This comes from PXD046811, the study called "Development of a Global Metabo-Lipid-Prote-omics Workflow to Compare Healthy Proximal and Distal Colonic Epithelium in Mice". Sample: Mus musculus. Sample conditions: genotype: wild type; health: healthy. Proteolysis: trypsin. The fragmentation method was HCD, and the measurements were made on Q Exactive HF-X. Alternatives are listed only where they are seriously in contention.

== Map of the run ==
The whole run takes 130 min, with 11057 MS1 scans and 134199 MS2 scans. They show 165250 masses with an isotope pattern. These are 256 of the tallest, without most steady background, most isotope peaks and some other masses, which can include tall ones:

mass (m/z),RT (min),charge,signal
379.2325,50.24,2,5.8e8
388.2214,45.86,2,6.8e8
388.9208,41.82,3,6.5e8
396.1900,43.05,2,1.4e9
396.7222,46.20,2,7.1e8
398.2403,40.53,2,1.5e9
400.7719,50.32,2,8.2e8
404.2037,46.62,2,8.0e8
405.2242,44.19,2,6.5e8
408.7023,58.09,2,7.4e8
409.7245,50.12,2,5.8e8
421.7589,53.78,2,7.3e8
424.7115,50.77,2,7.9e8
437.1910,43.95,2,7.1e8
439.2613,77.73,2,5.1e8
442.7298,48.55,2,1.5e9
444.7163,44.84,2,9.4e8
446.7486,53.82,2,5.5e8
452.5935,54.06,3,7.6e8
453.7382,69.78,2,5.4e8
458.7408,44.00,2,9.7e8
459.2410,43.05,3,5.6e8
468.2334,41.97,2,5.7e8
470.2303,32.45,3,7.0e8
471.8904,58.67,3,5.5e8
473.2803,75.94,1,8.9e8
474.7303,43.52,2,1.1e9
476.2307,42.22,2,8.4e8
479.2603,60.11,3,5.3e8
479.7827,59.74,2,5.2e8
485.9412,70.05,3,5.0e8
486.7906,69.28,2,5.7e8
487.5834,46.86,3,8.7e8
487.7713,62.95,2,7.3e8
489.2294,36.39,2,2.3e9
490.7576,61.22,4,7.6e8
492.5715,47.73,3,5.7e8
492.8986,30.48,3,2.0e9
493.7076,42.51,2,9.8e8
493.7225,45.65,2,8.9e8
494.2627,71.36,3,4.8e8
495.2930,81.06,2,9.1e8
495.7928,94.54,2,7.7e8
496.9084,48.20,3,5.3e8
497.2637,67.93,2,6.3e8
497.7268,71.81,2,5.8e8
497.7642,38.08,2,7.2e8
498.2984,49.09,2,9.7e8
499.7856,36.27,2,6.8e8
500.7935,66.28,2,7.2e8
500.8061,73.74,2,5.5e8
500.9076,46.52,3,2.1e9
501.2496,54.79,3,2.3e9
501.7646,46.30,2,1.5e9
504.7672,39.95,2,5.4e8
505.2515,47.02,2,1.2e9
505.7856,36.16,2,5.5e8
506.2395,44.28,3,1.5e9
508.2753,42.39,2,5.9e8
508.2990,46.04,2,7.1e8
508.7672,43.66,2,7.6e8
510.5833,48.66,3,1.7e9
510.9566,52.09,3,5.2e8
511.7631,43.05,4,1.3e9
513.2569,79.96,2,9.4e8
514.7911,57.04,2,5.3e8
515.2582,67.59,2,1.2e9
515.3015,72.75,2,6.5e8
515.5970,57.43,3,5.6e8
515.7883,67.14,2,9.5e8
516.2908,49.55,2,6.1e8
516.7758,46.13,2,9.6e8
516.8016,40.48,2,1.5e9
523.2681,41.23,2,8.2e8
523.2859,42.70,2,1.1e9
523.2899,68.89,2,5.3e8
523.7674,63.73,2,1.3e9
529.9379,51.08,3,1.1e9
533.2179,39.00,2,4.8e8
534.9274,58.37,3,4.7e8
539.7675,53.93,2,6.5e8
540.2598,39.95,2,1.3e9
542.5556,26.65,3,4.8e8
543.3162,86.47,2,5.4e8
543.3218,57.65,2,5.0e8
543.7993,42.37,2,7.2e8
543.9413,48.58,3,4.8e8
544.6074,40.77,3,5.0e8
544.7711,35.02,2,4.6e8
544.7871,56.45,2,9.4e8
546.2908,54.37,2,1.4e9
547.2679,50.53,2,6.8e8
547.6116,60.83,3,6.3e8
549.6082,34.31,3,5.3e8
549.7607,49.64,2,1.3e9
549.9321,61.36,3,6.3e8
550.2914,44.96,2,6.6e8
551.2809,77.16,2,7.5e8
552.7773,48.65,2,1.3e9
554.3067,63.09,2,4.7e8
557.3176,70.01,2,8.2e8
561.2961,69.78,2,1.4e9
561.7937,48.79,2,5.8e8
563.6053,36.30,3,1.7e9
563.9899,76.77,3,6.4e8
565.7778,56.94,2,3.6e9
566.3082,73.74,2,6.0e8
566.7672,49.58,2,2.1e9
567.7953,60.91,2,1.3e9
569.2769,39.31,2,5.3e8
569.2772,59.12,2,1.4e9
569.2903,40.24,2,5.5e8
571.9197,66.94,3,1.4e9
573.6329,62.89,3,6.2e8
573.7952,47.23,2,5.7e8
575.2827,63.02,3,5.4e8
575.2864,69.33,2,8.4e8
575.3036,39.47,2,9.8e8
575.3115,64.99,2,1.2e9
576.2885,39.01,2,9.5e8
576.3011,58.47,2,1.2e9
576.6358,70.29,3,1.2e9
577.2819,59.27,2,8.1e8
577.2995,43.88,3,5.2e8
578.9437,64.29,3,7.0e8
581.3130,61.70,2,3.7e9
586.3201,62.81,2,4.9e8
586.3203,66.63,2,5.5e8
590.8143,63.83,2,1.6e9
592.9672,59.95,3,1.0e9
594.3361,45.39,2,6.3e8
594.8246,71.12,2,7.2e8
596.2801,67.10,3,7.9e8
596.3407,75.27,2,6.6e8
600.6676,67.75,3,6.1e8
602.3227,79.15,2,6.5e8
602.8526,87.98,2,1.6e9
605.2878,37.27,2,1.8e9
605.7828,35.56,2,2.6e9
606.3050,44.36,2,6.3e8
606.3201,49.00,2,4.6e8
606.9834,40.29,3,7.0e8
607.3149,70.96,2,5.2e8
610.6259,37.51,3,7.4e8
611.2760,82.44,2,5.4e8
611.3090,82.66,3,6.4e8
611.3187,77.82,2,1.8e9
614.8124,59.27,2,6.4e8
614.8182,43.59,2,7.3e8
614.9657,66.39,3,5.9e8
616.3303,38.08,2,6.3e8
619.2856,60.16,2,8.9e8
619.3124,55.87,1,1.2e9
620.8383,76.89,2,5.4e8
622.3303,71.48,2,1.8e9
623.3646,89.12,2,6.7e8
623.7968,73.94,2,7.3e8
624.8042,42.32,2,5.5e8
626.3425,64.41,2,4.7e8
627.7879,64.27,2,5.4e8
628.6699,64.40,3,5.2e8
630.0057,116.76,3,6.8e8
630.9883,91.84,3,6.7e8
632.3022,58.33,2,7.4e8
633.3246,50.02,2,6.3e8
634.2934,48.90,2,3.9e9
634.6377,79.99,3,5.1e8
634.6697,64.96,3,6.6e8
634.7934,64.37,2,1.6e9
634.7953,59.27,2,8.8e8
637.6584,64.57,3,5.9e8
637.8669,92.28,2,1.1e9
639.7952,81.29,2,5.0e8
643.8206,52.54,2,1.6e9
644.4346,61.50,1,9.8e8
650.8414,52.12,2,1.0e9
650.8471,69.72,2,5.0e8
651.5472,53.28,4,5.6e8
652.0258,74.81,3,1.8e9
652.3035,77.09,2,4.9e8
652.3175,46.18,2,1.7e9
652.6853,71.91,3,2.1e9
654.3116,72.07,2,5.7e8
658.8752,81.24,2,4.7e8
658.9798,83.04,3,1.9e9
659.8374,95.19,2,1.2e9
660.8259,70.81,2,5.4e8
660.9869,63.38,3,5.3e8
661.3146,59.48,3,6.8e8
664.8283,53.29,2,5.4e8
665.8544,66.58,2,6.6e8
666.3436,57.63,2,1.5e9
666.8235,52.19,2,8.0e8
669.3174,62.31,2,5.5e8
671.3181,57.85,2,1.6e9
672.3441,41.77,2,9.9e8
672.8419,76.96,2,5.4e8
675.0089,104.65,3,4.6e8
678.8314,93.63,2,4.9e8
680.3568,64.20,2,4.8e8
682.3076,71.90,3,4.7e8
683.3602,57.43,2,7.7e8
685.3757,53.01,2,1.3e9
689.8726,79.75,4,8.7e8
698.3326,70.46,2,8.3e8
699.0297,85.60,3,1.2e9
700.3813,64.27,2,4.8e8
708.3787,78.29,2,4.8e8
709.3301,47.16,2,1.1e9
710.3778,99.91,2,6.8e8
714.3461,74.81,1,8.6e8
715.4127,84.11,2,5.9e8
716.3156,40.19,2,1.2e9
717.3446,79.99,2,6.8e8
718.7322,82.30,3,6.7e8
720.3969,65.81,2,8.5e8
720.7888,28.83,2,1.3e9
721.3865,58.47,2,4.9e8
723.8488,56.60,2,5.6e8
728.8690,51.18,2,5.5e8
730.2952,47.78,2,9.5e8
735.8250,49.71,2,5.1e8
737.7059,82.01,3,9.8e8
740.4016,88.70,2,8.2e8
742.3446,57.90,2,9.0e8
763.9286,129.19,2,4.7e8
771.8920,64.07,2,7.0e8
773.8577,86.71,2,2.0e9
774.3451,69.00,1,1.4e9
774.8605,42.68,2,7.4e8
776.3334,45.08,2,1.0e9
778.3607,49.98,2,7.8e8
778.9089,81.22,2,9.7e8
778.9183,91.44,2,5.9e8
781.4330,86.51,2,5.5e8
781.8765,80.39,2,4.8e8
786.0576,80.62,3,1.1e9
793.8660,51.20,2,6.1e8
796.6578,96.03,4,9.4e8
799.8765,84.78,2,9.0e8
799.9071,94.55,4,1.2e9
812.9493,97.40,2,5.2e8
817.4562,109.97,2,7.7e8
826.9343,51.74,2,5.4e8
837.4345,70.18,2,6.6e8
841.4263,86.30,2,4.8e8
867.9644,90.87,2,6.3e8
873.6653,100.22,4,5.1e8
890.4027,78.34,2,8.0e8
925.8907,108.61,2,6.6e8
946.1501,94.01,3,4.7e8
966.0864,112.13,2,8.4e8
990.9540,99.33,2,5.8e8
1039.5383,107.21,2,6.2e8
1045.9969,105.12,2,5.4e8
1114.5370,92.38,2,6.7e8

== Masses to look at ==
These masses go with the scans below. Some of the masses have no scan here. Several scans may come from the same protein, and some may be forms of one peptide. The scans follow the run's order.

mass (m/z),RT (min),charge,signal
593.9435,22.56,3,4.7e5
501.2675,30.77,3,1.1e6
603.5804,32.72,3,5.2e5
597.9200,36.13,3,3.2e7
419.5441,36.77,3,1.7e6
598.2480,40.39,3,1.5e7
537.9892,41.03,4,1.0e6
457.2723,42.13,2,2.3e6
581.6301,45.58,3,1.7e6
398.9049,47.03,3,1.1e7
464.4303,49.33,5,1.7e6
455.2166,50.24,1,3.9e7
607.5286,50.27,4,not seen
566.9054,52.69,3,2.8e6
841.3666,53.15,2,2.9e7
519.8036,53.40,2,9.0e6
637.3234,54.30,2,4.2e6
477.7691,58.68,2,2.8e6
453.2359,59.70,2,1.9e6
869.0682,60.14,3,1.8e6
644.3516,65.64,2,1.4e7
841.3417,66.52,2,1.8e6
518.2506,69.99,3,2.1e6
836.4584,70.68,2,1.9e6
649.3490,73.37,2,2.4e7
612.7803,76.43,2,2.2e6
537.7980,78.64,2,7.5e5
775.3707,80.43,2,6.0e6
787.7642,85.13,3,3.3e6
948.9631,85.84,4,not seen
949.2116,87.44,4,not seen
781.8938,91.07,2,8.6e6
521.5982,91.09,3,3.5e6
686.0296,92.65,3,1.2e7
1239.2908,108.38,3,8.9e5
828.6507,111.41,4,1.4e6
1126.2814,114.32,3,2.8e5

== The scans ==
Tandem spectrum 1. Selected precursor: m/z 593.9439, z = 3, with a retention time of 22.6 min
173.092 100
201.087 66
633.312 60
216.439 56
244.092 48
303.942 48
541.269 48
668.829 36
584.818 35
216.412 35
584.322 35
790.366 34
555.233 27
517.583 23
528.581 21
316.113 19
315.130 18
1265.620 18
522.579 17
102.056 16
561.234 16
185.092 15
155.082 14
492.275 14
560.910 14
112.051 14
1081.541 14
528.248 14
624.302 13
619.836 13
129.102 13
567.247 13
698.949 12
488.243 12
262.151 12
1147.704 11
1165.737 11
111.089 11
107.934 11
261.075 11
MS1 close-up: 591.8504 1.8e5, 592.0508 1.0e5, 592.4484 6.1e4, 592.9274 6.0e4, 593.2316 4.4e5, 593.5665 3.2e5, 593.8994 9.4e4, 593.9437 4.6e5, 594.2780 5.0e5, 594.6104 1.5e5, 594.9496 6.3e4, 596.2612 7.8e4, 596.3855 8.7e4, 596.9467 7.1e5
Peptide: AEDGAAPSPSSET(ph)PKKK 40%; AEDGAAPSPSS(ph)ETPKKK 20%; AEDGAAPSPS(ph)SETPKKK 15%; other 25%
Too few site-determining ions to place the modification firmly.
From: Myristoylated alanine-rich C-kinase substrate (Marcks, P26645), if the peptide is right
Annotation under the best match:
  173.09 a2
  201.09 b2
  633.31 y11++
  244.09 int. DGA
  541.27 y9++
  668.83 y12++
  584.82 y11-H3PO4++ isotope
  584.32 y11-H3PO4++
  790.37 y15++
  316.11 b3
  315.13 int. DGAA
  1265.62 y11
  102.06 immonium E
  185.09 int. PS
  492.28 y9-H3PO4++
  1081.54 y9
  624.30 y11-H2O++
  619.84 y12-H3PO4++
  129.10 y1-H2O

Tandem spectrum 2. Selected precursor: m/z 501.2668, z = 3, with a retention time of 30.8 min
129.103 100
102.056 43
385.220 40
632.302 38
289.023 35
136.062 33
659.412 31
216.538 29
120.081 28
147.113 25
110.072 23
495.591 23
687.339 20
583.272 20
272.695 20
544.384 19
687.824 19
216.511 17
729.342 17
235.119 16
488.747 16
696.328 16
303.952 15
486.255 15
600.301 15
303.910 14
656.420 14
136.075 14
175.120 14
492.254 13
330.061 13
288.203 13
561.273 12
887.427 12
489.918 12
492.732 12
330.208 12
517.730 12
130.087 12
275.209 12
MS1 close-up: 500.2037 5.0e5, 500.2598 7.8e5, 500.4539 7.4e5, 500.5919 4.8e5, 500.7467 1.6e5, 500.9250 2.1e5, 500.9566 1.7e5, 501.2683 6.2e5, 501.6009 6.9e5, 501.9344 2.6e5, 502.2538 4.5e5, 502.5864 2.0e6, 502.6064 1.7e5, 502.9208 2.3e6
Peptide: KIDENENN(deam)GVLKK 99%
From: DDB1- and CUL4-associated factor 8 (Dcaf8, Q8N7N5)
Annotation:
  129.10 y1-H2O
  102.06 immonium E
  659.41 y6
  147.11 y1
  495.59 precursor-NH3+++
  687.34 y12++
  583.27 b5-NH3
  272.70 y5++
  544.38 y5
  729.34 b6
  235.12 b4-NH3++
  486.26 b4
  600.30 b5
  330.21 y6++
  130.09 y1-NH3
  275.21 y2

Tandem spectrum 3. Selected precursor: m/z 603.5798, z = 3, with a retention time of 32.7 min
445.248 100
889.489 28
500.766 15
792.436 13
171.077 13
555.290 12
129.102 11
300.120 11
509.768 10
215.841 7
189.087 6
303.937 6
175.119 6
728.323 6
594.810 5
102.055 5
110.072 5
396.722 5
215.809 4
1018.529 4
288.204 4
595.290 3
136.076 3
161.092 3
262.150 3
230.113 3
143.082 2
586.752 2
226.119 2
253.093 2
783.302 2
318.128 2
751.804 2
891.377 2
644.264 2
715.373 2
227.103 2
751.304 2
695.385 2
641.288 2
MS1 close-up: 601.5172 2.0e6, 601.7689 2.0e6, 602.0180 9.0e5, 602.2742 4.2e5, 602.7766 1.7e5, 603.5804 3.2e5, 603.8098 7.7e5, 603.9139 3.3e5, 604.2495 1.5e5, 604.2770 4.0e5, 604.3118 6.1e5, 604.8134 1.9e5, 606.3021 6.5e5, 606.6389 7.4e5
Peptide: DKMM(ox)N(deam)GSHYSYSESR 50%; DKM(ox)MN(deam)GSHYSYSESR 40%
Too few site-determining ions to place the modification firmly.
From: Parkinson disease protein 7 homolog (Park7, Q99LX0)
Annotation under the best match:
  175.12 y1
  728.32 y6
  102.06 immonium E
  110.07 immonium H
  136.08 immonium Y
  262.15 y2
  586.75 y10++
  226.12 b2-H2O
  253.09 b4-NH3++
  783.30 y13++
  751.80 y13-CH4SO++ isotope
  891.38 y7
  644.26 y11++
  227.10 b2-NH3
  751.30 y13-CH4SO++
  641.29 y5

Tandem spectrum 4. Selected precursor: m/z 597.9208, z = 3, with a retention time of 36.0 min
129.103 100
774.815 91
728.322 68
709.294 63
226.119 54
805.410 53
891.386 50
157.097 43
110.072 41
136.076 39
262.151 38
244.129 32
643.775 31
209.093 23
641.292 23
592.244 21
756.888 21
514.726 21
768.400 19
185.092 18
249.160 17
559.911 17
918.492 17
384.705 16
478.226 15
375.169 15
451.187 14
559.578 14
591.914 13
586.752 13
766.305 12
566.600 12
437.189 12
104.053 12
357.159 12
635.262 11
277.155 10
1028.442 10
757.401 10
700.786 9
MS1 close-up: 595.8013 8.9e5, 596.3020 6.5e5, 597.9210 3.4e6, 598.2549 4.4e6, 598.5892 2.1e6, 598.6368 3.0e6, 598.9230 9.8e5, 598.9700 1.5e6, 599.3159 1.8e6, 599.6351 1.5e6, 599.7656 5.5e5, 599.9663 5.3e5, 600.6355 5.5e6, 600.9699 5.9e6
Peptide: DKMMNGSHYSYSESR 99%
From: Parkinson disease protein 7 homolog (Park7, Q99LX0)
Annotation:
  774.82 y13++
  728.32 y6
  709.29 y12++
  226.12 b2-H2O
  891.39 y7
  110.07 immonium H
  136.08 immonium Y
  262.15 y2
  244.13 b2
  643.78 y11++
  641.29 y5
  592.24 precursor-NH3+++
  514.73 y8++
  559.91 y14+++ isotope
  478.23 y4
  375.17 b3
  451.19 b8++
  559.58 y14+++
  591.91 precursor-H2O+++
  586.75 y10++
  766.31 y13-NH3++
  437.19 y7-H2O++
  104.05 immonium M
  357.16 b3-H2O
  635.26 y11-NH3++
  1028.44 y8
  700.79 y12-NH3++

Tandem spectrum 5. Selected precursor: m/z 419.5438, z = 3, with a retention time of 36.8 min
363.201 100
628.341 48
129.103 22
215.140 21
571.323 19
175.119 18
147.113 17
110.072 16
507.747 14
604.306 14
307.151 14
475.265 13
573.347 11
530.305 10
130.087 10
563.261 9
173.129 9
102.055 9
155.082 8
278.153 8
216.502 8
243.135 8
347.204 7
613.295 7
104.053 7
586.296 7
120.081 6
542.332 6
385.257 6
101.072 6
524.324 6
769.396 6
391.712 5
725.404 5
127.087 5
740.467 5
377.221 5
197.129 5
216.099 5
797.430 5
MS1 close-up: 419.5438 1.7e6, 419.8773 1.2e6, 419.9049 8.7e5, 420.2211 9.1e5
Peptide: LEGC(cam)SHPVVMK 99%
From: RNA polymerase II subunit A C-terminal domain phosphatase (Ctdp1, Q7TSG2)
Annotation:
  129.10 y1-H2O
  215.14 a2
  147.11 y1
  110.07 immonium H
  507.75 y9++
  573.35 y5
  130.09 y1-NH3
  563.26 y10-H2O++
  102.06 immonium E
  278.15 y2
  243.14 b2
  104.05 immonium M
  377.22 y3
  797.43 y7
Looks chimeric with: KVVQSLEQTAR, charge 3, m/z 420.24; its peaks: y1 175.12, y3 347.20, y4 475.27, b5 542.33, y5 604.31

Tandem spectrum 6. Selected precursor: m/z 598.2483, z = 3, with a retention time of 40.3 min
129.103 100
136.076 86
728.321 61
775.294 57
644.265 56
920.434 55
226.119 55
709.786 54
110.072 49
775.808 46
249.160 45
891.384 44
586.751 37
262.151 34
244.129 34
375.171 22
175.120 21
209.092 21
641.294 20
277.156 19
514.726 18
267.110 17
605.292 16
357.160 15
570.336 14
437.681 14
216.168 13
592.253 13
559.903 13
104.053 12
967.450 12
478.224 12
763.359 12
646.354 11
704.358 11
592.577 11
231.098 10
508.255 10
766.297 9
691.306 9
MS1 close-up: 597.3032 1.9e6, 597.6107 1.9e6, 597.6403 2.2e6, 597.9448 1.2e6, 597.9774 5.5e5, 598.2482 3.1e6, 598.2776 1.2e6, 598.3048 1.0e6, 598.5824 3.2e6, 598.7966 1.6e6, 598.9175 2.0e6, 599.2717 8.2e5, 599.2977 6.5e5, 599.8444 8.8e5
Compared with scan 4, the neutral mass is about 0.98 Da heavier. The peaks in common include scan 4's b3, y2, y4, y5, y6, y7, y8++ and y10++. Shifted by that mass, divided by the ion's charge: scan 4's y11++ to 644.27, y12++ to 709.79, y14+++ to 559.90.
Peptide: DKMMN(deam)GSHYSYSESR 99%
From: Parkinson disease protein 7 homolog (Park7, Q99LX0)
Annotation:
  136.08 immonium Y
  728.32 y6
  644.27 y11++
  226.12 b2-H2O
  709.79 y12++
  110.07 immonium H
  891.38 y7
  586.75 y10++
  262.15 y2
  244.13 b2
  375.17 b3
  175.12 y1
  641.29 y5
  514.73 y8++
  357.16 b3-H2O
  437.68 y7-NH3++
  559.90 y14+++
  104.05 immonium M
  478.22 y4
  592.58 precursor-NH3+++
  766.30 b13++

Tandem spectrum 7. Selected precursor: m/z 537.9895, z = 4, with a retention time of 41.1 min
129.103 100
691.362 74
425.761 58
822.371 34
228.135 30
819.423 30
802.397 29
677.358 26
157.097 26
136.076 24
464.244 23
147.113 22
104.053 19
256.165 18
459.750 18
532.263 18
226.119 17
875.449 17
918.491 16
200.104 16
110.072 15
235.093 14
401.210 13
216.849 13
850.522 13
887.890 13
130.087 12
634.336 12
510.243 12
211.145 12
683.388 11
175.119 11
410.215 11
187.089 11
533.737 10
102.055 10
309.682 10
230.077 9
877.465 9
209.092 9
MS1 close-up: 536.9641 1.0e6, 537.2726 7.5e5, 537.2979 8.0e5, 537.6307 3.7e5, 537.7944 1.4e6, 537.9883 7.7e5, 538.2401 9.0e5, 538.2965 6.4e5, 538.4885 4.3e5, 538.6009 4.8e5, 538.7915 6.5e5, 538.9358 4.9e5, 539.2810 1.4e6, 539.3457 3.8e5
Peptide: DKMMN(deam)GSHYSYSESRVEK 80%; other 20%
From: Parkinson disease protein 7 homolog (Park7, Q99LX0), if the peptide is right
Annotation:
  129.10 y1-H2O
  822.37 y14++
  136.08 immonium Y
  147.11 y1
  104.05 immonium M
  226.12 b2-H2O
  110.07 immonium H
  887.89 y15++
  130.09 y1-NH3
  510.24 y13+++
  533.74 precursor-NH3++++
  102.06 immonium E
  309.68 y5++

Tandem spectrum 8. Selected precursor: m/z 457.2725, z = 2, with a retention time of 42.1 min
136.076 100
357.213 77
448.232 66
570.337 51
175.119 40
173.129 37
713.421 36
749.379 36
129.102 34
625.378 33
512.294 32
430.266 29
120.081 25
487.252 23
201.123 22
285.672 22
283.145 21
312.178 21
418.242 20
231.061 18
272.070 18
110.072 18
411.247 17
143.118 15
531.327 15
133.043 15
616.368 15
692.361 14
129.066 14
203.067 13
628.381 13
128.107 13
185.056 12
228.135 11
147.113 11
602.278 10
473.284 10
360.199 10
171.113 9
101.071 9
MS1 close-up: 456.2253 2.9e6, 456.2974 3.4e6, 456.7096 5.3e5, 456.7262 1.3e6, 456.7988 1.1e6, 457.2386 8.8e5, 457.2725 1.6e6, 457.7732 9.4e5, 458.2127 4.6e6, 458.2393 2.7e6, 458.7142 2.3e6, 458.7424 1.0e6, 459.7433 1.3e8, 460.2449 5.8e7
Peptide: VTPSVPVSK 99%
From: Lipopolysaccharide-responsive and beige-like anchor protein (Lrba, Q9ESE1)
Annotation:
  357.21 y7++
  173.13 a2
  713.42 y7
  129.10 y1-H2O
  430.27 y4
  201.12 b2
  616.37 y6
  147.11 y1

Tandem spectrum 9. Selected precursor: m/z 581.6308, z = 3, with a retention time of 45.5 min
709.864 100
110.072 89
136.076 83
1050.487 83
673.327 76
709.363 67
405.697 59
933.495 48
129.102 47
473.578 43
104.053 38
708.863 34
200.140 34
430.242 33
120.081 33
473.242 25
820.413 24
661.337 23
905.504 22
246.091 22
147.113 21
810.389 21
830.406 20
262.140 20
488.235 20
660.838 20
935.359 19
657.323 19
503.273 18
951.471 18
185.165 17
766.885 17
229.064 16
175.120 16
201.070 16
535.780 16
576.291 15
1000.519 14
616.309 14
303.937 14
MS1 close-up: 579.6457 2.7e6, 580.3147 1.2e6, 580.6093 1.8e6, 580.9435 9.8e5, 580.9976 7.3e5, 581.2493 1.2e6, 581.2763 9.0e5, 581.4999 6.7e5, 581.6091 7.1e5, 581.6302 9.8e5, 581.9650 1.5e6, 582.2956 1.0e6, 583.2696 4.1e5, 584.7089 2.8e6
Peptide: RAFQPYGLHGGEPGTR 90%
From: 5-oxoprolinase (Oplah, Q8K010)
Annotation:
  110.07 immonium H
  136.08 immonium Y
  673.33 y7
  405.70 y8++
  933.50 b8
  430.24 y4
  120.08 immonium F
  820.41 b7
  905.50 a8
  810.39 y8
  657.32 b12++
  503.27 b4
  175.12 y1
  535.78 b9++
  616.31 y6

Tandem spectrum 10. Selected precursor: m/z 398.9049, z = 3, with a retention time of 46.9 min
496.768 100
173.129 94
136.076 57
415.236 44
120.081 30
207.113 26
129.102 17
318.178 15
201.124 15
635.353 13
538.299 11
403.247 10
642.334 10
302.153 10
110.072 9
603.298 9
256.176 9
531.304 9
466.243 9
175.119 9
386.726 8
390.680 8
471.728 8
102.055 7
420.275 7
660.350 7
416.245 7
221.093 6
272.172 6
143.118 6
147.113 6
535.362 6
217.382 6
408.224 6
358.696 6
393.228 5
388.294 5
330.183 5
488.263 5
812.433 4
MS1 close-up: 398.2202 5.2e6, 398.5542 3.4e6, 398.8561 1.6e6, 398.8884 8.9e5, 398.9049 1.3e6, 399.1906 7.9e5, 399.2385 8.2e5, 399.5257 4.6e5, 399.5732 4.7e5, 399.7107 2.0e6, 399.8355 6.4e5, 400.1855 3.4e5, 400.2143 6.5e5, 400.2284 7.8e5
Peptide: RVFQEFIKK 99%
From: Annexin A6 (Anxa6, P14824)
Annotation:
  120.08 immonium F
  129.10 y1-H2O
  403.25 b3
  642.33 b5-H2O
  256.18 b2
  531.30 b4
  102.06 immonium E
  660.35 b5
  147.11 y1
  535.36 y4
  393.23 precursor-NH3+++
  388.29 y3

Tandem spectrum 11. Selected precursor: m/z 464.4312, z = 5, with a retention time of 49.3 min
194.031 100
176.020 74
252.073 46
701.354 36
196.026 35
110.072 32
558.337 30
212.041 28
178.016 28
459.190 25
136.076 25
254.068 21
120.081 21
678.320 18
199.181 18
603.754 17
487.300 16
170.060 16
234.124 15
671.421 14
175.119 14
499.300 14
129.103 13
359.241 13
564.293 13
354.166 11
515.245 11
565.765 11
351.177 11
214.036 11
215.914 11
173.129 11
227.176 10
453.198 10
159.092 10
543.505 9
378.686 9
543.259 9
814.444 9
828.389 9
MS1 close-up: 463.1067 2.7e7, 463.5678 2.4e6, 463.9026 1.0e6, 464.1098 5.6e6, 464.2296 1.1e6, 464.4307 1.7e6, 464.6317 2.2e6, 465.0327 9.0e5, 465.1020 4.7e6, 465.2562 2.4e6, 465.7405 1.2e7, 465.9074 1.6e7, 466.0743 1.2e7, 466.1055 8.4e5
Peptide: LQHGLEGHTGC(cam)VNTLHFNQR 60%; other 40%
From: DDB1- and CUL4-associated factor 8 (Dcaf8, Q8N7N5), if the peptide is right
Annotation:
  701.35 y5
  110.07 immonium H
  120.08 immonium F
  175.12 y1
  564.29 y4
  351.18 y5++
  814.44 y6

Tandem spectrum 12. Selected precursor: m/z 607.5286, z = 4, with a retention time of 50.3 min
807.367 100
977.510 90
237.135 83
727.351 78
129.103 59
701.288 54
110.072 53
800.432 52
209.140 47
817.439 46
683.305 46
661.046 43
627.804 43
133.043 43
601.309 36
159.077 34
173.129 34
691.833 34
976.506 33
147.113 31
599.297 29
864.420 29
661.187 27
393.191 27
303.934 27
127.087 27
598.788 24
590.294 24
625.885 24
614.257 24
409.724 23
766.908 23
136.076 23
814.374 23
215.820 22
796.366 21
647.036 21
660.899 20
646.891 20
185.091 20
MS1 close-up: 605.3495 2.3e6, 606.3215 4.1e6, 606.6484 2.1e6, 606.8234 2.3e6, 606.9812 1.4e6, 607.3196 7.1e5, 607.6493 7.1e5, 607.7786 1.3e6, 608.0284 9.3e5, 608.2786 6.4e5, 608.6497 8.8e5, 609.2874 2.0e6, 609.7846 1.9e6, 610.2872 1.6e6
Peptide: HAEFESLC(cam)AQYSADKREEEK 90%
From: Lipopolysaccharide-responsive and beige-like anchor protein (Lrba, Q9ESE1)
Annotation:
  807.37 y13++
  727.35 y12++
  129.10 y1-H2O
  701.29 b6
  110.07 immonium H
  800.43 y6-H2O
  627.80 y10++
  133.04 immonium C(cam)
  691.83 y11++
  147.11 y1
  614.26 b5
  409.72 y6++
  136.08 immonium Y
  814.37 b7
  796.37 b7-H2O

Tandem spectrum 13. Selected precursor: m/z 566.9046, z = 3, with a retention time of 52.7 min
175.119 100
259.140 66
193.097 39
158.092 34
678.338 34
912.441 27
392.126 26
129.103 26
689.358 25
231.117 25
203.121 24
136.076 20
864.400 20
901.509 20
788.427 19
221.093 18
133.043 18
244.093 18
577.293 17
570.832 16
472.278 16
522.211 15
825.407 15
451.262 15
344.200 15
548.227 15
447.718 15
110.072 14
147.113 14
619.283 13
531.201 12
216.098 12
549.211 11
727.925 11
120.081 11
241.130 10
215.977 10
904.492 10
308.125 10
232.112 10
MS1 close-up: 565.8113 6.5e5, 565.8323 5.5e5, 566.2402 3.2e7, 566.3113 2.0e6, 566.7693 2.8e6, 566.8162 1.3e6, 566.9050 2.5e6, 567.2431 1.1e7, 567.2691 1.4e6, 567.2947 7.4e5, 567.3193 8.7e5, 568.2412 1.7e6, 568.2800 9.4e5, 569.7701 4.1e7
Peptide: C(cam)DSVC(cam)VNPYHYER 90%
From: Mothers against decapentaplegic homolog 4 (Smad4, P97471)
Annotation:
  175.12 y1
  158.09 y1-NH3
  136.08 immonium Y
  864.40 y6
  133.04 a1
  110.07 immonium H
  619.28 y9++
Looks chimeric with: GYSFTTTAER, charge 2, m/z 566.76; its peaks: b2 221.09, b3 308.13, y5 577.29, y6 678.34, y7 825.41, y8 912.44

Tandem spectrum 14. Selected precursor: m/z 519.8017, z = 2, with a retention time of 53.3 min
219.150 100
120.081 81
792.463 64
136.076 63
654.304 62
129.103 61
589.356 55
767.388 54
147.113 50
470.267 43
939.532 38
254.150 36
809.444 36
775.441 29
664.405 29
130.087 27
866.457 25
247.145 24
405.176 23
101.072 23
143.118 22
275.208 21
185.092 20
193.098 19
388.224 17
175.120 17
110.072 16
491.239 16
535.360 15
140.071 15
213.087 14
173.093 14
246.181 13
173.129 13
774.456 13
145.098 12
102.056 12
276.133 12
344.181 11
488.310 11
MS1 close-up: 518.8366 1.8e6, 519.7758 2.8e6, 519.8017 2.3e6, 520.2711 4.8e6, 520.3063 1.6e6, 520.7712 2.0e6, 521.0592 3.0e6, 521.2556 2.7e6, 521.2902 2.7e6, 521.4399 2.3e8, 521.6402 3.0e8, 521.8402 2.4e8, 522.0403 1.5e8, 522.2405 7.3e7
Compared with scan 10, the neutral mass is about 156.10 Da lighter. The peaks in common include that scan's y1 and y4. Moved by the same mass: scan 10's b3 to 247.15 (b2 here).
Peptide: VFQEFIKK 99%
From: Annexin A6 (Anxa6, P14824)
Annotation:
  219.15 a2
  120.08 immonium F
  792.46 y6
  129.10 y1-H2O
  147.11 y1
  470.27 y7++
  939.53 y7
  775.44 y6-NH3
  664.41 y5
  130.09 y1-NH3
  247.15 b2
  405.18 int. FQE
  101.07 immonium Q
  275.21 y2
  388.22 y6-NH3++
  535.36 y4
  774.46 y6-H2O
  102.06 immonium E
  276.13 int. FQ
Looks chimeric with: ATVLYQGMR, charge 2, m/z 519.77; its peaks: b2 173.09, y1 175.12, y4 491.24, y5 654.30, y6 767.39, y7 866.46

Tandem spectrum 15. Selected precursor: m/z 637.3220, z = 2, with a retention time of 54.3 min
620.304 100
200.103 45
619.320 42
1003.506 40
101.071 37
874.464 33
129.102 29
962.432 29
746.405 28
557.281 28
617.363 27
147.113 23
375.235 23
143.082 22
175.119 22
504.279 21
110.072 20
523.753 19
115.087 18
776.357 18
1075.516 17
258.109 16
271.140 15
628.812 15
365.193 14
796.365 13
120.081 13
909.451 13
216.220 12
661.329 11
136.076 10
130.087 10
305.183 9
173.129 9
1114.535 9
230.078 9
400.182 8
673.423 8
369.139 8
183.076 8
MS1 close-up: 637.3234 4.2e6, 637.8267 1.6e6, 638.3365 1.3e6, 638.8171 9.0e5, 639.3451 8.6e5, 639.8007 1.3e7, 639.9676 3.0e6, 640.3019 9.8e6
Peptide: AAQEQELESLR 99%
From: Coiled-coil domain-containing protein 22 (Ccdc22, Q9JIG7)
Annotation:
  1003.51 y8
  101.07 immonium Q
  874.46 y7
  746.41 y6
  557.28 y9-H2O++
  617.36 y5
  375.24 y3
  143.08 b2
  175.12 y1
  504.28 y4
  115.09 a2
  271.14 b3
  628.81 precursor-NH3++
  365.19 y6-NH3++
  1114.54 y9-NH3
  400.18 b4

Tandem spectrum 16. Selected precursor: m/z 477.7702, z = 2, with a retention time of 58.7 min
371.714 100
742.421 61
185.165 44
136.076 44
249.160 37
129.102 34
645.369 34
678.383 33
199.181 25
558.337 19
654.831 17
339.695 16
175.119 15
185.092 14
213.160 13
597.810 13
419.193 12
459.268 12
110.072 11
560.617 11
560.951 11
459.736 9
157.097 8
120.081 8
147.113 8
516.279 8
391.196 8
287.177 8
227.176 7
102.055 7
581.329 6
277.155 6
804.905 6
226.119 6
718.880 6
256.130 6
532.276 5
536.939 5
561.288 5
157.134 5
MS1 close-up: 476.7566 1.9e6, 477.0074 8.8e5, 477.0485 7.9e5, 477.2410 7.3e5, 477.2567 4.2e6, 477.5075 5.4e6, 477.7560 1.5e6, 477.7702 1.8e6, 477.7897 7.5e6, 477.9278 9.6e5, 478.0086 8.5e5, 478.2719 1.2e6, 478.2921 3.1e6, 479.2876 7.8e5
Peptide: IYPSAYIK 98%
From: Mothers against decapentaplegic homolog 4 (Smad4, P97471)
Annotation:
  136.08 immonium Y
  249.16 a2
  129.10 y1-H2O
  678.38 y6
  339.70 y6++
  419.19 int. YPSA
  147.11 y1
  581.33 y5
  277.16 b2
  256.13 int. PSA
  532.28 b5

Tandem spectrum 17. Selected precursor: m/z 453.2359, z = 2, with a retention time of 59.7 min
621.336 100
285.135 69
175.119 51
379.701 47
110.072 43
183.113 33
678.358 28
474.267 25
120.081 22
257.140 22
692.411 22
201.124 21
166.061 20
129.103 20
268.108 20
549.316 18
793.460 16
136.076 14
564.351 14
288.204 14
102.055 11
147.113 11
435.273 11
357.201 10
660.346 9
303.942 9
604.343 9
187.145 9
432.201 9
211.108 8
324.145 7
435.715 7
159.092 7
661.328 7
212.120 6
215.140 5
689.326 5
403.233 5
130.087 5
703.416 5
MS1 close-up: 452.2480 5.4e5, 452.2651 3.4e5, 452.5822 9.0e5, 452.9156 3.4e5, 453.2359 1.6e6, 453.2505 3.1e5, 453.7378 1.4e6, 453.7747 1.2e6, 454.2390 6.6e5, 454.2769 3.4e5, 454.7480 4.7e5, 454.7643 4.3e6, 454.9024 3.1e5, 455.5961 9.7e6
Peptide: FHFAIDR 99%
From: 5-oxoprolinase (Oplah, Q8K010)
Annotation:
  621.34 y5
  285.14 b2
  175.12 y1
  379.70 y6++
  110.07 immonium H
  474.27 y4
  120.08 immonium F
  257.14 a2
  432.20 b3
  403.23 y3

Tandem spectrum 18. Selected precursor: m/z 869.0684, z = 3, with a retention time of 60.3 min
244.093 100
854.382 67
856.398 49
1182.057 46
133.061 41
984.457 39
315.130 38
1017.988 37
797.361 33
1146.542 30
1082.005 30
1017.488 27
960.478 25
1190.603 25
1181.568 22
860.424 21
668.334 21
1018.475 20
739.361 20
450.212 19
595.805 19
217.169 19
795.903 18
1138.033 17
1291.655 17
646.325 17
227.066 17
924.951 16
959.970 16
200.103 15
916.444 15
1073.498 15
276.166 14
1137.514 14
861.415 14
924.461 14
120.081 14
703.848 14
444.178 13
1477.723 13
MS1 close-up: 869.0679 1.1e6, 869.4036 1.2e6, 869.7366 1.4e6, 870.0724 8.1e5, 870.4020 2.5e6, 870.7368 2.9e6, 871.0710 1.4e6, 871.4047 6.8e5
Peptide: DQAQEDAQEIADTPSGDKTSLETR 99%
From: a variant or close relative of Annexin A6 (Anxa6, P14824)
Annotation:
  244.09 b2
  315.13 b3
  1017.99 y19++ isotope
  1082.01 y20++
  1017.49 y19++
  960.48 y18++ isotope
  1190.60 y11
  1181.57 y22++
  860.42 y16++
  739.36 y14++
  595.81 y11++
  795.90 y15++
  1291.66 y12
  646.33 y12++
  227.07 b2-NH3
  959.97 y18++
  200.10 int. QA
  1073.50 y20-NH3++
  276.17 y2
  1137.51 y21-NH3++
  924.46 y17++
  703.85 y13++
  1477.72 y14

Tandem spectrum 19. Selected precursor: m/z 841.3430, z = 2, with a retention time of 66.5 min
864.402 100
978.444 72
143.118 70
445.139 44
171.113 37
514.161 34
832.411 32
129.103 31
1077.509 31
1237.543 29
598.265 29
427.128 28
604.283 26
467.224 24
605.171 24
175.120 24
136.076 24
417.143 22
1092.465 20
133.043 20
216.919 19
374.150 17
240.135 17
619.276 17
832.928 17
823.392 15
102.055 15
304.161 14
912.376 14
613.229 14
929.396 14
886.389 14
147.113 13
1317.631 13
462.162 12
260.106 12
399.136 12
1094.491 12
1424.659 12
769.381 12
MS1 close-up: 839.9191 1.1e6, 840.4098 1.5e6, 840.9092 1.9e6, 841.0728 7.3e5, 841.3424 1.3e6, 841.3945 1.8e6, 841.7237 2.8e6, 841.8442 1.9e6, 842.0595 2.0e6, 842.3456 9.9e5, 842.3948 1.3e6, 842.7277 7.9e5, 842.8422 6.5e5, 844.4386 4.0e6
Relative to scan 13, the neutral mass is about 17.02 Da lighter. Shared peaks include that scan's y1, y6 and y9++.
Peptide: C(pyrocam)DSVC(cam)VNPYHYER 70%; other 30%
From: Mothers against decapentaplegic homolog 4 (Smad4, P97471), if the peptide is right
Annotation:
  864.40 y6
  978.44 y7
  445.14 b4
  1077.51 y8
  1237.54 y9
  427.13 b4-H2O
  604.28 y4
  467.22 y3
  605.17 b5
  175.12 y1
  136.08 immonium Y
  417.14 a4
  133.04 immonium C(cam)
  374.15 int. C(cam)VN
  619.28 y9++
  102.06 immonium E
  304.16 y2
  260.11 int. VC(cam)

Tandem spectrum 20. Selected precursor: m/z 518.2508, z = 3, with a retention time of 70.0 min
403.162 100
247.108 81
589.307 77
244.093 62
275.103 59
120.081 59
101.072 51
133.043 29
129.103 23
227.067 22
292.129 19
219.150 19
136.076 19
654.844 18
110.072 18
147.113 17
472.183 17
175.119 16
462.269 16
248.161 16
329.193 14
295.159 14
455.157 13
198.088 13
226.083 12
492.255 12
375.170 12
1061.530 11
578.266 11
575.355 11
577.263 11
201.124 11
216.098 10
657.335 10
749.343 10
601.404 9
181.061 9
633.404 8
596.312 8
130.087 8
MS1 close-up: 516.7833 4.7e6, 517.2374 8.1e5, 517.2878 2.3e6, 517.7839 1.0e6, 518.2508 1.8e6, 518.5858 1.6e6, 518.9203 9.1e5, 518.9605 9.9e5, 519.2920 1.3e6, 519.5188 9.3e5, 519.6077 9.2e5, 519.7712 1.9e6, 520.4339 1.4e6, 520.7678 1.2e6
Peptide: TFHTIGFC(cam)PYGPR 99%
From: mRNA decay activator protein ZFP36L2 (Zfp36l2, P23949) (or a close relative)
Annotation:
  589.31 y5
  120.08 immonium F
  133.04 immonium C(cam)
  136.08 immonium Y
  110.07 immonium H
  175.12 y1
  329.19 y3
  295.16 y5++
  492.26 y4
  375.17 y6++
  657.34 b6
  749.34 y6

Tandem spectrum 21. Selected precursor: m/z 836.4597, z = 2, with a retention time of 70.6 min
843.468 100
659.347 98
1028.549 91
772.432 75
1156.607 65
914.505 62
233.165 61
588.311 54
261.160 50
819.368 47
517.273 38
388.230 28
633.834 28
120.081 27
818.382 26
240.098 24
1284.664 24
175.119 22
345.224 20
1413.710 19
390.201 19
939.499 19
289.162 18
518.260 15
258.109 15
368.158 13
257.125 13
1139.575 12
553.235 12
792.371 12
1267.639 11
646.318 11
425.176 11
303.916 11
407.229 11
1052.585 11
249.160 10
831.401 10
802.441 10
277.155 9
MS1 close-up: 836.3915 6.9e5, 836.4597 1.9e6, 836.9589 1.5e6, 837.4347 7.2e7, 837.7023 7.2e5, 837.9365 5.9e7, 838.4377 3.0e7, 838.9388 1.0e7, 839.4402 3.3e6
Peptide: YLETLLHSQQQLAK 90%
From: Sorting nexin-1 (Snx1, Q9WV80)
Annotation:
  939.50 y8
  1052.59 y9
  249.16 a2
  802.44 y7
  277.16 b2
Looks chimeric with: FLEQQNAALAAEVNR, charge 2, m/z 837.44; its peaks: y1 175.12, b2 261.16, y2 289.16, y3 388.23, b3 390.20, y4 517.27, b4 518.26, y5 588.31, b5 646.32, y6 659.35, y7 772.43, b7 831.40, y8 843.47, y9 914.51, y10 1028.55, y11 1156.61, y12 1284.66, y13 1413.71

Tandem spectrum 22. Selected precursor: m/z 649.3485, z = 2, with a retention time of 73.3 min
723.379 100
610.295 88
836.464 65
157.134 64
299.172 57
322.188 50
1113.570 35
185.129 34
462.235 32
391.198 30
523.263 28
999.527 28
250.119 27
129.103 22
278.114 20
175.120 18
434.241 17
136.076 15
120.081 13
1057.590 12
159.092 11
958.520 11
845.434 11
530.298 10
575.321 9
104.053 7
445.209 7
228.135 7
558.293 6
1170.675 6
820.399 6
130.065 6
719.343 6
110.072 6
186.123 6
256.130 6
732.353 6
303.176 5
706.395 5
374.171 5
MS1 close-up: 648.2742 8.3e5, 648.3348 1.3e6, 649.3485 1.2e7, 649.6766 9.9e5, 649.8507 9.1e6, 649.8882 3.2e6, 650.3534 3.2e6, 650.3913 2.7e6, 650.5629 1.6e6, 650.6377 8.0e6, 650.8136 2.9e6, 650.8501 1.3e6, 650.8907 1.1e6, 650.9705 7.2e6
Peptide: AINYLISGYQR 99%
From: Pregnancy zone protein (Pzp, Q61838)
Annotation:
  723.38 y6
  610.30 y5
  836.46 y7
  157.13 a2
  299.17 b3
  1113.57 y9
  185.13 b2
  462.24 b4
  391.20 int. INY
  523.26 y4
  999.53 y8
  250.12 int. NY-CO
  278.11 int. NY
  175.12 y1
  434.24 a4
  136.08 immonium Y
  575.32 b5
  445.21 b4-NH3
  228.14 int. IN
  558.29 b5-NH3
  303.18 y2
Looks chimeric with: KLVILEGELER, charge 2, m/z 649.89; its peaks: y6 732.35, y7 845.43, y8 958.52, y9 1057.59, y10 1170.68

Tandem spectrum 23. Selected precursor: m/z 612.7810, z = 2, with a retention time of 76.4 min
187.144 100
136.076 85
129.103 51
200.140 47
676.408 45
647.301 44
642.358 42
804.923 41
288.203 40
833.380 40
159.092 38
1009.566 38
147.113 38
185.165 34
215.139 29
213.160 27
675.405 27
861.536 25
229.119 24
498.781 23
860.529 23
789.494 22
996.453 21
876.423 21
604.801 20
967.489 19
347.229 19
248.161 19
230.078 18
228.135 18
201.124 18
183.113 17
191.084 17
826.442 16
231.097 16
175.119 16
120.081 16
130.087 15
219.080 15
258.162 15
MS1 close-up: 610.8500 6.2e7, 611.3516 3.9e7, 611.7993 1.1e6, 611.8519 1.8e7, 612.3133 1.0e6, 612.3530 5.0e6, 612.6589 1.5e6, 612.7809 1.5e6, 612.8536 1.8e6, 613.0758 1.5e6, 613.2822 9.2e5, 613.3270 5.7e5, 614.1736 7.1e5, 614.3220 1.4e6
Peptide: LDYWEDDLR 99%
From: Lipopolysaccharide-responsive and beige-like anchor protein (Lrba, Q9ESE1) (or a close relative)
Annotation:
  136.08 immonium Y
  647.30 y5
  288.20 y2
  833.38 y6
  159.09 immonium W
  229.12 b2
  996.45 y7
  201.12 a2
  175.12 y1

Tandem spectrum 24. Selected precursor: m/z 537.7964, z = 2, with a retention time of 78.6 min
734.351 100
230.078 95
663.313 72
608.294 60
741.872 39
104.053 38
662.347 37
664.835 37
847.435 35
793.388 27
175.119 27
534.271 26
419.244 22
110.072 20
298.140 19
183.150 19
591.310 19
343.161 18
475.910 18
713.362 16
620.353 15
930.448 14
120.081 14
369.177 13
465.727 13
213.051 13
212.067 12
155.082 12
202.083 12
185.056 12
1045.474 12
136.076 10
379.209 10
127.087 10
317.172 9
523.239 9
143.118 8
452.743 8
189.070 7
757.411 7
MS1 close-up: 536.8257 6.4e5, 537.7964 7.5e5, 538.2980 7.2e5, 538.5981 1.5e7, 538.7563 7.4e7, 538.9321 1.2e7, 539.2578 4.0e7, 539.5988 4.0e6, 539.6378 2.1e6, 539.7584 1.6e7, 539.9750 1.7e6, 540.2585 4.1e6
Peptide: GIFHFQLGR 90%
From: RNA polymerase II subunit A C-terminal domain phosphatase (Ctdp1, Q7TSG2)
Annotation:
  175.12 y1
  110.07 immonium H
  620.35 y5
  120.08 immonium F
  379.21 y6++
  143.12 a2
  452.74 y7++
  757.41 y6
Looks chimeric with: DNLAEDIMR, charge 2, m/z 538.76; its peaks: b2 230.08, b3 343.16, y3 419.24, y4 534.27, y5 663.31, y6 734.35, y7 847.44

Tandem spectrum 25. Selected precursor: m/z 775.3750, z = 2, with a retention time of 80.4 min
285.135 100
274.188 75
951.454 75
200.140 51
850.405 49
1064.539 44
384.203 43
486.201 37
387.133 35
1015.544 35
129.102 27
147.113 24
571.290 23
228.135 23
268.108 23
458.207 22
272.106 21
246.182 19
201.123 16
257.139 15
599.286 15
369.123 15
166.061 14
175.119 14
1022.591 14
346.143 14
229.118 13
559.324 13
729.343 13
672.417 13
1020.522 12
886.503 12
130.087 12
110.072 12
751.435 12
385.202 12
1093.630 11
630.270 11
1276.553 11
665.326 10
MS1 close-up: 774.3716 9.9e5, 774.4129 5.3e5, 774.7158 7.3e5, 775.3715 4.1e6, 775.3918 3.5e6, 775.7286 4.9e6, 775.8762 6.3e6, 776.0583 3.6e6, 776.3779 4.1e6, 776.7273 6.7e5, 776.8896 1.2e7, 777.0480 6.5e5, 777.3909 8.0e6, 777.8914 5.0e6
Peptide: DLEEQIETEMGKK 60%; other 40%
From: Coiled-coil domain-containing protein 22 (Ccdc22, Q9JIG7), if the peptide is right
Annotation:
  129.10 y1-H2O
  147.11 y1
  201.12 a2
  229.12 b2
  130.09 y1-NH3
Looks chimeric with: FHVMDVQGSTEASAIKDYVVK, charge 3, m/z 775.40; its peaks: y2 246.18, b2 285.14, b3 384.20, b5 630.27, b6 729.34, y6 751.44, y9 1022.59, y10 1093.63

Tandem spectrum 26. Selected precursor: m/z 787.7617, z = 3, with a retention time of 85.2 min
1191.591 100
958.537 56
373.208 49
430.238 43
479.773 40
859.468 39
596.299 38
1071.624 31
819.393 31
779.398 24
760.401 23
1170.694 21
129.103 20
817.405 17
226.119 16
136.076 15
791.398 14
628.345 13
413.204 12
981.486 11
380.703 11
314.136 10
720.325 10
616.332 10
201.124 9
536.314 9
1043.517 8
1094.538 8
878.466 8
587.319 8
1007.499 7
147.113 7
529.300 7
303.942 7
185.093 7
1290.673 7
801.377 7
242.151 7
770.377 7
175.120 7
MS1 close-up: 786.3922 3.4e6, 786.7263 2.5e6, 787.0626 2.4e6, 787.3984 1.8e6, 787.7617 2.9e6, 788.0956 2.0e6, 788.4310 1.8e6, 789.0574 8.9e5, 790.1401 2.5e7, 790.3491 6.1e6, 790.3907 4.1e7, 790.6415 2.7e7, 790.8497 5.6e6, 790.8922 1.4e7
Peptide: ATAKPQYVVLVPSEVYSGVPEK 99%
From: Pregnancy zone protein (Pzp, Q61838)
Annotation:
  1191.59 y11
  958.54 b9
  373.21 y3
  430.24 b8++
  479.77 b9++
  859.47 b8
  596.30 y11++
  1071.62 b10
  779.40 y7
  760.40 b7
  1170.69 b11
  129.10 y1-H2O
  226.12 b3-H2O
  136.08 immonium Y
  413.20 int. VPSE
  380.70 b7++
  314.14 int. PSE
  616.33 y6
  536.31 b10++
  1094.54 y10
  878.47 y8
  587.32 int. PQYVV
  1007.50 y9
  147.11 y1
  529.30 y5
  185.09 int. PS

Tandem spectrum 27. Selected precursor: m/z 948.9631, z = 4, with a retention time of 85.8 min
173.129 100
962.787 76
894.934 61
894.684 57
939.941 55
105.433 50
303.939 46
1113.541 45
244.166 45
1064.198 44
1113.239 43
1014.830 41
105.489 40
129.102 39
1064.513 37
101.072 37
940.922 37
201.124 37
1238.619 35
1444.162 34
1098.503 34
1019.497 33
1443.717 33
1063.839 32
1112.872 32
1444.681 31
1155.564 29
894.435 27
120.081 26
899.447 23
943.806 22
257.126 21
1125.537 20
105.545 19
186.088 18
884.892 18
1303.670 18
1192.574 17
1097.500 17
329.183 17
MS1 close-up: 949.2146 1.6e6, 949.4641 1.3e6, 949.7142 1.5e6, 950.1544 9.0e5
Peptide: TVQGAFFGVPVYKDHENC(cam)ISGEDITHNGIVYTPK 60%; other 40%
From: Pregnancy zone protein (Pzp, Q61838), if the peptide is right
Annotation:
  173.13 a2
  962.79 y25+++
  244.17 y2
  1014.83 y27+++
  129.10 y1-H2O
  101.07 immonium Q
  201.12 b2
  1063.84 y28+++
  1112.87 y29+++
  1155.56 y31+++
  120.08 immonium F
  257.13 int. QGA
  1125.54 b20++
  329.18 b3

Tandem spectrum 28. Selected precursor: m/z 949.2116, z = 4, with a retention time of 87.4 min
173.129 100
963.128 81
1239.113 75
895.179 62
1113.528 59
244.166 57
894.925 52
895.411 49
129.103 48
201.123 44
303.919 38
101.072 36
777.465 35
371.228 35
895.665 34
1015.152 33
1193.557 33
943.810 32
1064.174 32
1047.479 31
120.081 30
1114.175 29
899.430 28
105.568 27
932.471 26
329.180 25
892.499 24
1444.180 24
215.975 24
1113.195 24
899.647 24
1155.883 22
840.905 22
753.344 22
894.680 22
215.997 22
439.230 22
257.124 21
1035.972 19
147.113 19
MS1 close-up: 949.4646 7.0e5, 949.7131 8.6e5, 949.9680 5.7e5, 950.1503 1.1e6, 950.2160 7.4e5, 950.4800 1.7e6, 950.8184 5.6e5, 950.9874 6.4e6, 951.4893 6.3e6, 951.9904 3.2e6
Peptide: TVQGAFFGVPVYKDHENC(cam)ISGEDITHN(deam)GIVYTPK 45%; TVQGAFFGVPVYKDHEN(deam)C(cam)ISGEDITHNGIVYTPK 15%; other 40%
Too few site-determining ions to place the modification firmly.
From: Pregnancy zone protein (Pzp, Q61838), if the peptide is right
Annotation under the best match:
  173.13 a2
  963.13 y25+++
  1113.53 y29+++ isotope
  244.17 y2
  129.10 y1-H2O
  201.12 b2
  101.07 immonium Q
  1015.15 y27+++
  1064.17 y28+++
  120.08 immonium F
  329.18 b3
  1444.18 y25++
  1113.20 y29+++
  1155.88 y31+++
  439.23 b5-H2O
  257.12 int. QGA
  147.11 y1

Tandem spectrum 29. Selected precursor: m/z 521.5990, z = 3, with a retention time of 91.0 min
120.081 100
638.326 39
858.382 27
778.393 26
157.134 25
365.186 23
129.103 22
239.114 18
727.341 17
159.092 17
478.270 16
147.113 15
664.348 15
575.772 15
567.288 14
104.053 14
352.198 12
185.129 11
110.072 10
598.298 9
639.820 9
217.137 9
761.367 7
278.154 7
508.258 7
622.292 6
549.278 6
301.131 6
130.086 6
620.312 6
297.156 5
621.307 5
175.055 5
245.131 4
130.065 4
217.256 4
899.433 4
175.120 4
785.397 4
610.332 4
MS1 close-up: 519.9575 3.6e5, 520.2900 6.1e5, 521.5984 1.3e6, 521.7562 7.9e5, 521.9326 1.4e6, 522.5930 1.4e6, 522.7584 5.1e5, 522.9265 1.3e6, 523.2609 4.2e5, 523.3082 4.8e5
Peptide: THITNAFNWLSMK 99%
From: Pregnancy zone protein (Pzp, Q61838)
Annotation:
  120.08 immonium F
  638.33 b6
  778.39 y6
  365.19 y3
  129.10 y1-H2O
  239.11 b2
  159.09 immonium W
  478.27 y4
  147.11 y1
  664.35 y5
  567.29 b5
  104.05 immonium M
  352.20 b3
  110.07 immonium H
  761.37 y6-NH3
  278.15 y2
  549.28 b5-H2O
  301.13 int. NW
  130.09 y1-NH3
  620.31 b6-H2O
  899.43 b8
  785.40 b7
  610.33 a6

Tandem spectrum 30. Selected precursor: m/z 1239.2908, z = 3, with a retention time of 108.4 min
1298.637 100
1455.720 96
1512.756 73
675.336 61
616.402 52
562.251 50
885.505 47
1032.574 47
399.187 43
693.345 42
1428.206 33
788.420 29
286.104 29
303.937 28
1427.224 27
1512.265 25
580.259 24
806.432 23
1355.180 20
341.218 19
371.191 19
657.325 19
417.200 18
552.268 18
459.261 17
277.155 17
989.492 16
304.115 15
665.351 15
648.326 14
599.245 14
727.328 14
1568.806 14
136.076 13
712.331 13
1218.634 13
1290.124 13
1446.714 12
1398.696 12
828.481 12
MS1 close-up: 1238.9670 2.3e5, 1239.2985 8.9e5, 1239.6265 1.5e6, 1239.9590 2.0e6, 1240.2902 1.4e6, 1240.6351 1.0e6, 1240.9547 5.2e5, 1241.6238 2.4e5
Peptide: ESSIYLIGGSIPEEDAGKLYNTC(cam)SVFGPDGSLLVK 90%
From: Omega-amidase NIT2 (Nit2, Q9JHW2)
Annotation:
  1298.64 y24++
  1455.72 y28++
  1512.76 y29++ isotope
  675.34 b6-H2O
  616.40 y6
  562.25 b5-H2O
  885.51 y9
  1032.57 y10
  399.19 b4-H2O
  693.35 b6
  788.42 b7-H2O
  286.10 b3-H2O
  1427.22 y27++
  1512.27 y29++
  580.26 b5
  806.43 b7
  1355.18 y25++
  341.22 int. LIGG
  417.20 b4
  552.27 a5
  277.16 int. IY
  989.49 b10-H2O
  304.12 b3
  665.35 a6
  1568.81 y30++
  136.08 immonium Y
  1290.12 y24-NH3++
  1446.71 y28-H2O++
  1398.70 y26++
  828.48 y8

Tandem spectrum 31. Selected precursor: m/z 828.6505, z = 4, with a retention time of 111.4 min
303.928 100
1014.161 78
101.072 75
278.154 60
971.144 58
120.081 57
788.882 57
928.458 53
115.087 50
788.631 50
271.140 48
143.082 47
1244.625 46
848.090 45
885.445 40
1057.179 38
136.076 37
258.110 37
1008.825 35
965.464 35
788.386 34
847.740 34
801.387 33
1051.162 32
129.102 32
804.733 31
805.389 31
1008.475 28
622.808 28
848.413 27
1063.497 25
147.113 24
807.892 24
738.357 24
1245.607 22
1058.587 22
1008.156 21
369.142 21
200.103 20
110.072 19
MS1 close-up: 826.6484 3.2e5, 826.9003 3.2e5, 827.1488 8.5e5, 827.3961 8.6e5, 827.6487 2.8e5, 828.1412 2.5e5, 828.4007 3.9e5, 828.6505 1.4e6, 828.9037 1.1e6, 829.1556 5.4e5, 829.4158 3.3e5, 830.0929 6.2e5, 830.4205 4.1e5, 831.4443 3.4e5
Peptide: AAQEQELESLREQLASVNHN(deam)IEEVEADMK 15%; AAQEQELESLREQLASVN(deam)HNIEEVEADMK 15%; other 70%
Too few site-determining ions to place the modification firmly.
From: Coiled-coil domain-containing protein 22 (Ccdc22, Q9JIG7), if the peptide is right
Annotation under the best match:
  101.07 immonium Q
  278.15 y2
  115.09 a2
  271.14 b3
  143.08 b2
  1057.18 y27+++
  129.10 y1-H2O
  1063.50 y9
  147.11 y1
  738.36 y19+++
  110.07 immonium H

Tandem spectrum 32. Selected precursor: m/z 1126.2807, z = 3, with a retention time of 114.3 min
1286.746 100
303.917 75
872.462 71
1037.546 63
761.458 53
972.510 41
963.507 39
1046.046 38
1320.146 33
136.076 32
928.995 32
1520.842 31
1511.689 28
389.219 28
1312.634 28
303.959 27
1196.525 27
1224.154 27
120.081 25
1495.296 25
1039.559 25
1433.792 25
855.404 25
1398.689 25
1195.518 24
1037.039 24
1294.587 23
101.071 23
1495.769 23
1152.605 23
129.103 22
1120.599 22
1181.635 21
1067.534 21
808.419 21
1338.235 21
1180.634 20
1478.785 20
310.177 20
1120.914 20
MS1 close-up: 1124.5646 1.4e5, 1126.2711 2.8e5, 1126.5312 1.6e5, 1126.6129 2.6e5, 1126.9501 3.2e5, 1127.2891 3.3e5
Peptide: IFQWQNIHLAGGLHQLSFPLSVEPALGIYK 90%
From: Pregnancy zone protein (Pzp, Q61838)
Annotation:
  1286.75 y12
  872.46 b15++
  1037.55 b18-NH3++
  761.46 y7
  972.51 b17++
  963.51 b17-H2O++
  1046.05 b18++
  136.08 immonium Y
  929.00 b16++
  1520.84 y14
  389.22 b3
  1224.15 y23++
  120.08 immonium F
  1039.56 y28+++
  1433.79 y13
  1037.04 b18-H2O++
  101.07 immonium Q
  129.10 y1-H2O
  1120.60 precursor-NH3+++
  1181.64 b9 isotope
  1067.53 b8
  808.42 b14++
  1180.63 b9
  1478.79 b13
  310.18 y2

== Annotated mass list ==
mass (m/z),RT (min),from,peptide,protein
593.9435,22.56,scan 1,AEDGAAPSPSSET(ph)PKKK (only a guess),"Marcks, if the peptide is right"
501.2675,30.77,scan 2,KIDENENN(deam)GVLKK,Dcaf8
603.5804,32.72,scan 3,DKMM(ox)N(deam)GSHYSYSESR (site uncertain),Park7
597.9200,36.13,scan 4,DKMMNGSHYSYSESR,Park7
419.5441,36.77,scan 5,LEGC(cam)SHPVVMK,Ctdp1
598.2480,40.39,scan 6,DKMMN(deam)GSHYSYSESR,Park7
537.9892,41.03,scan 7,DKMMN(deam)GSHYSYSESRVEK (uncertain),"Park7, if the peptide is right"
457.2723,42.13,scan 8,VTPSVPVSK,Lrba
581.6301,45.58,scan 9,RAFQPYGLHGGEPGTR,Oplah
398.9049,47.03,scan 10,RVFQEFIKK,Anxa6
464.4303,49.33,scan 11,LQHGLEGHTGC(cam)VNTLHFNQR (uncertain),"Dcaf8, if the peptide is right"
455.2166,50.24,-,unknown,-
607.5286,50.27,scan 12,HAEFESLC(cam)AQYSADKREEEK,Lrba
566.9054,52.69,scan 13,C(cam)DSVC(cam)VNPYHYER,Smad4
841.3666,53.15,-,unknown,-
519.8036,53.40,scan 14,VFQEFIKK,Anxa6
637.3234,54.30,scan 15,AAQEQELESLR,Ccdc22
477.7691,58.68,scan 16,IYPSAYIK,Smad4
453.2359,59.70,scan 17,FHFAIDR,Oplah
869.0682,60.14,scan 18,DQAQEDAQEIADTPSGDKTSLETR,a variant or close relative of Anxa6
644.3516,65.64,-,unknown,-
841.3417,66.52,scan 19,C(pyrocam)DSVC(cam)VNPYHYER (uncertain),"Smad4, if the peptide is right"
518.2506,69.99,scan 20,TFHTIGFC(cam)PYGPR,Zfp36l2 (or a close relative)
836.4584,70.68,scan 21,YLETLLHSQQQLAK,Snx1
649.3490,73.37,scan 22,AINYLISGYQR,Pzp
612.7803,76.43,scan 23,LDYWEDDLR,Lrba (or a close relative)
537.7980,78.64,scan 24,GIFHFQLGR,Ctdp1
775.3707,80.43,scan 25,DLEEQIETEMGKK (uncertain),"Ccdc22, if the peptide is right"
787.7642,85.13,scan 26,ATAKPQYVVLVPSEVYSGVPEK,Pzp
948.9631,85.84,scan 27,TVQGAFFGVPVYKDHENC(cam)ISGEDITHNGIVYTPK (uncertain),"Pzp, if the peptide is right"
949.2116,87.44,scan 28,TVQGAFFGVPVYKDHENC(cam)ISGEDITHN(deam)GIVYTPK (only a guess),"Pzp, if the peptide is right"
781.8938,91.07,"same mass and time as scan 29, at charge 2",THITNAFNWLSMK,Pzp
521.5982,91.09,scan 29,THITNAFNWLSMK,Pzp
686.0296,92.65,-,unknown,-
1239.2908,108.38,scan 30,ESSIYLIGGSIPEEDAGKLYNTC(cam)SVFGPDGSLLVK,Nit2
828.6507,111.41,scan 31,AAQEQELESLREQLASVNHN(deam)IEEVEADMK (only a guess),"Ccdc22, if the peptide is right"
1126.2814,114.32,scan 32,IFQWQNIHLAGGLHQLSFPLSVEPALGIYK,Pzp

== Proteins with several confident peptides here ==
- Scans 5 and 24: 2 peptides of RNA polymerase II subunit A C-terminal domain phosphatase (Ctdp1, Q7TSG2). These scans cover residues 111-121 and 208-216 of its 960 residues.
- Scans 8, 12 and 23: 3 peptides of Lipopolysaccharide-responsive and beige-like anchor protein (Lrba, Q9ESE1). These scans cover residues 1669-1677, 1918-1937 and 1986-1994 of its 2856 residues. 1 of the peptides could also come from a close relative.
- Scans 9 and 17: 2 peptides of 5-oxoprolinase (Oplah, Q8K010). These scans cover residues 8-14 and 1199-1214 of its 1288 residues.
- Scans 10, 14 and 18: 3 peptides of Annexin A6 (Anxa6, P14824) or of its close relatives.
- Scans 13 and 16: 2 peptides of Mothers against decapentaplegic homolog 4 (Smad4, P97471). These scans cover residues 123-135 and 428-435 of its 551 residues. Scan 19 may belong here too.
- Scans 22, 26, 29 and 32: 4 peptides of Pregnancy zone protein (Pzp, Q61838). These scans cover residues 25-46, 173-202, 1016-1026 and 1074-1086 of its 1495 residues. Scans 27 and 28 may belong here too.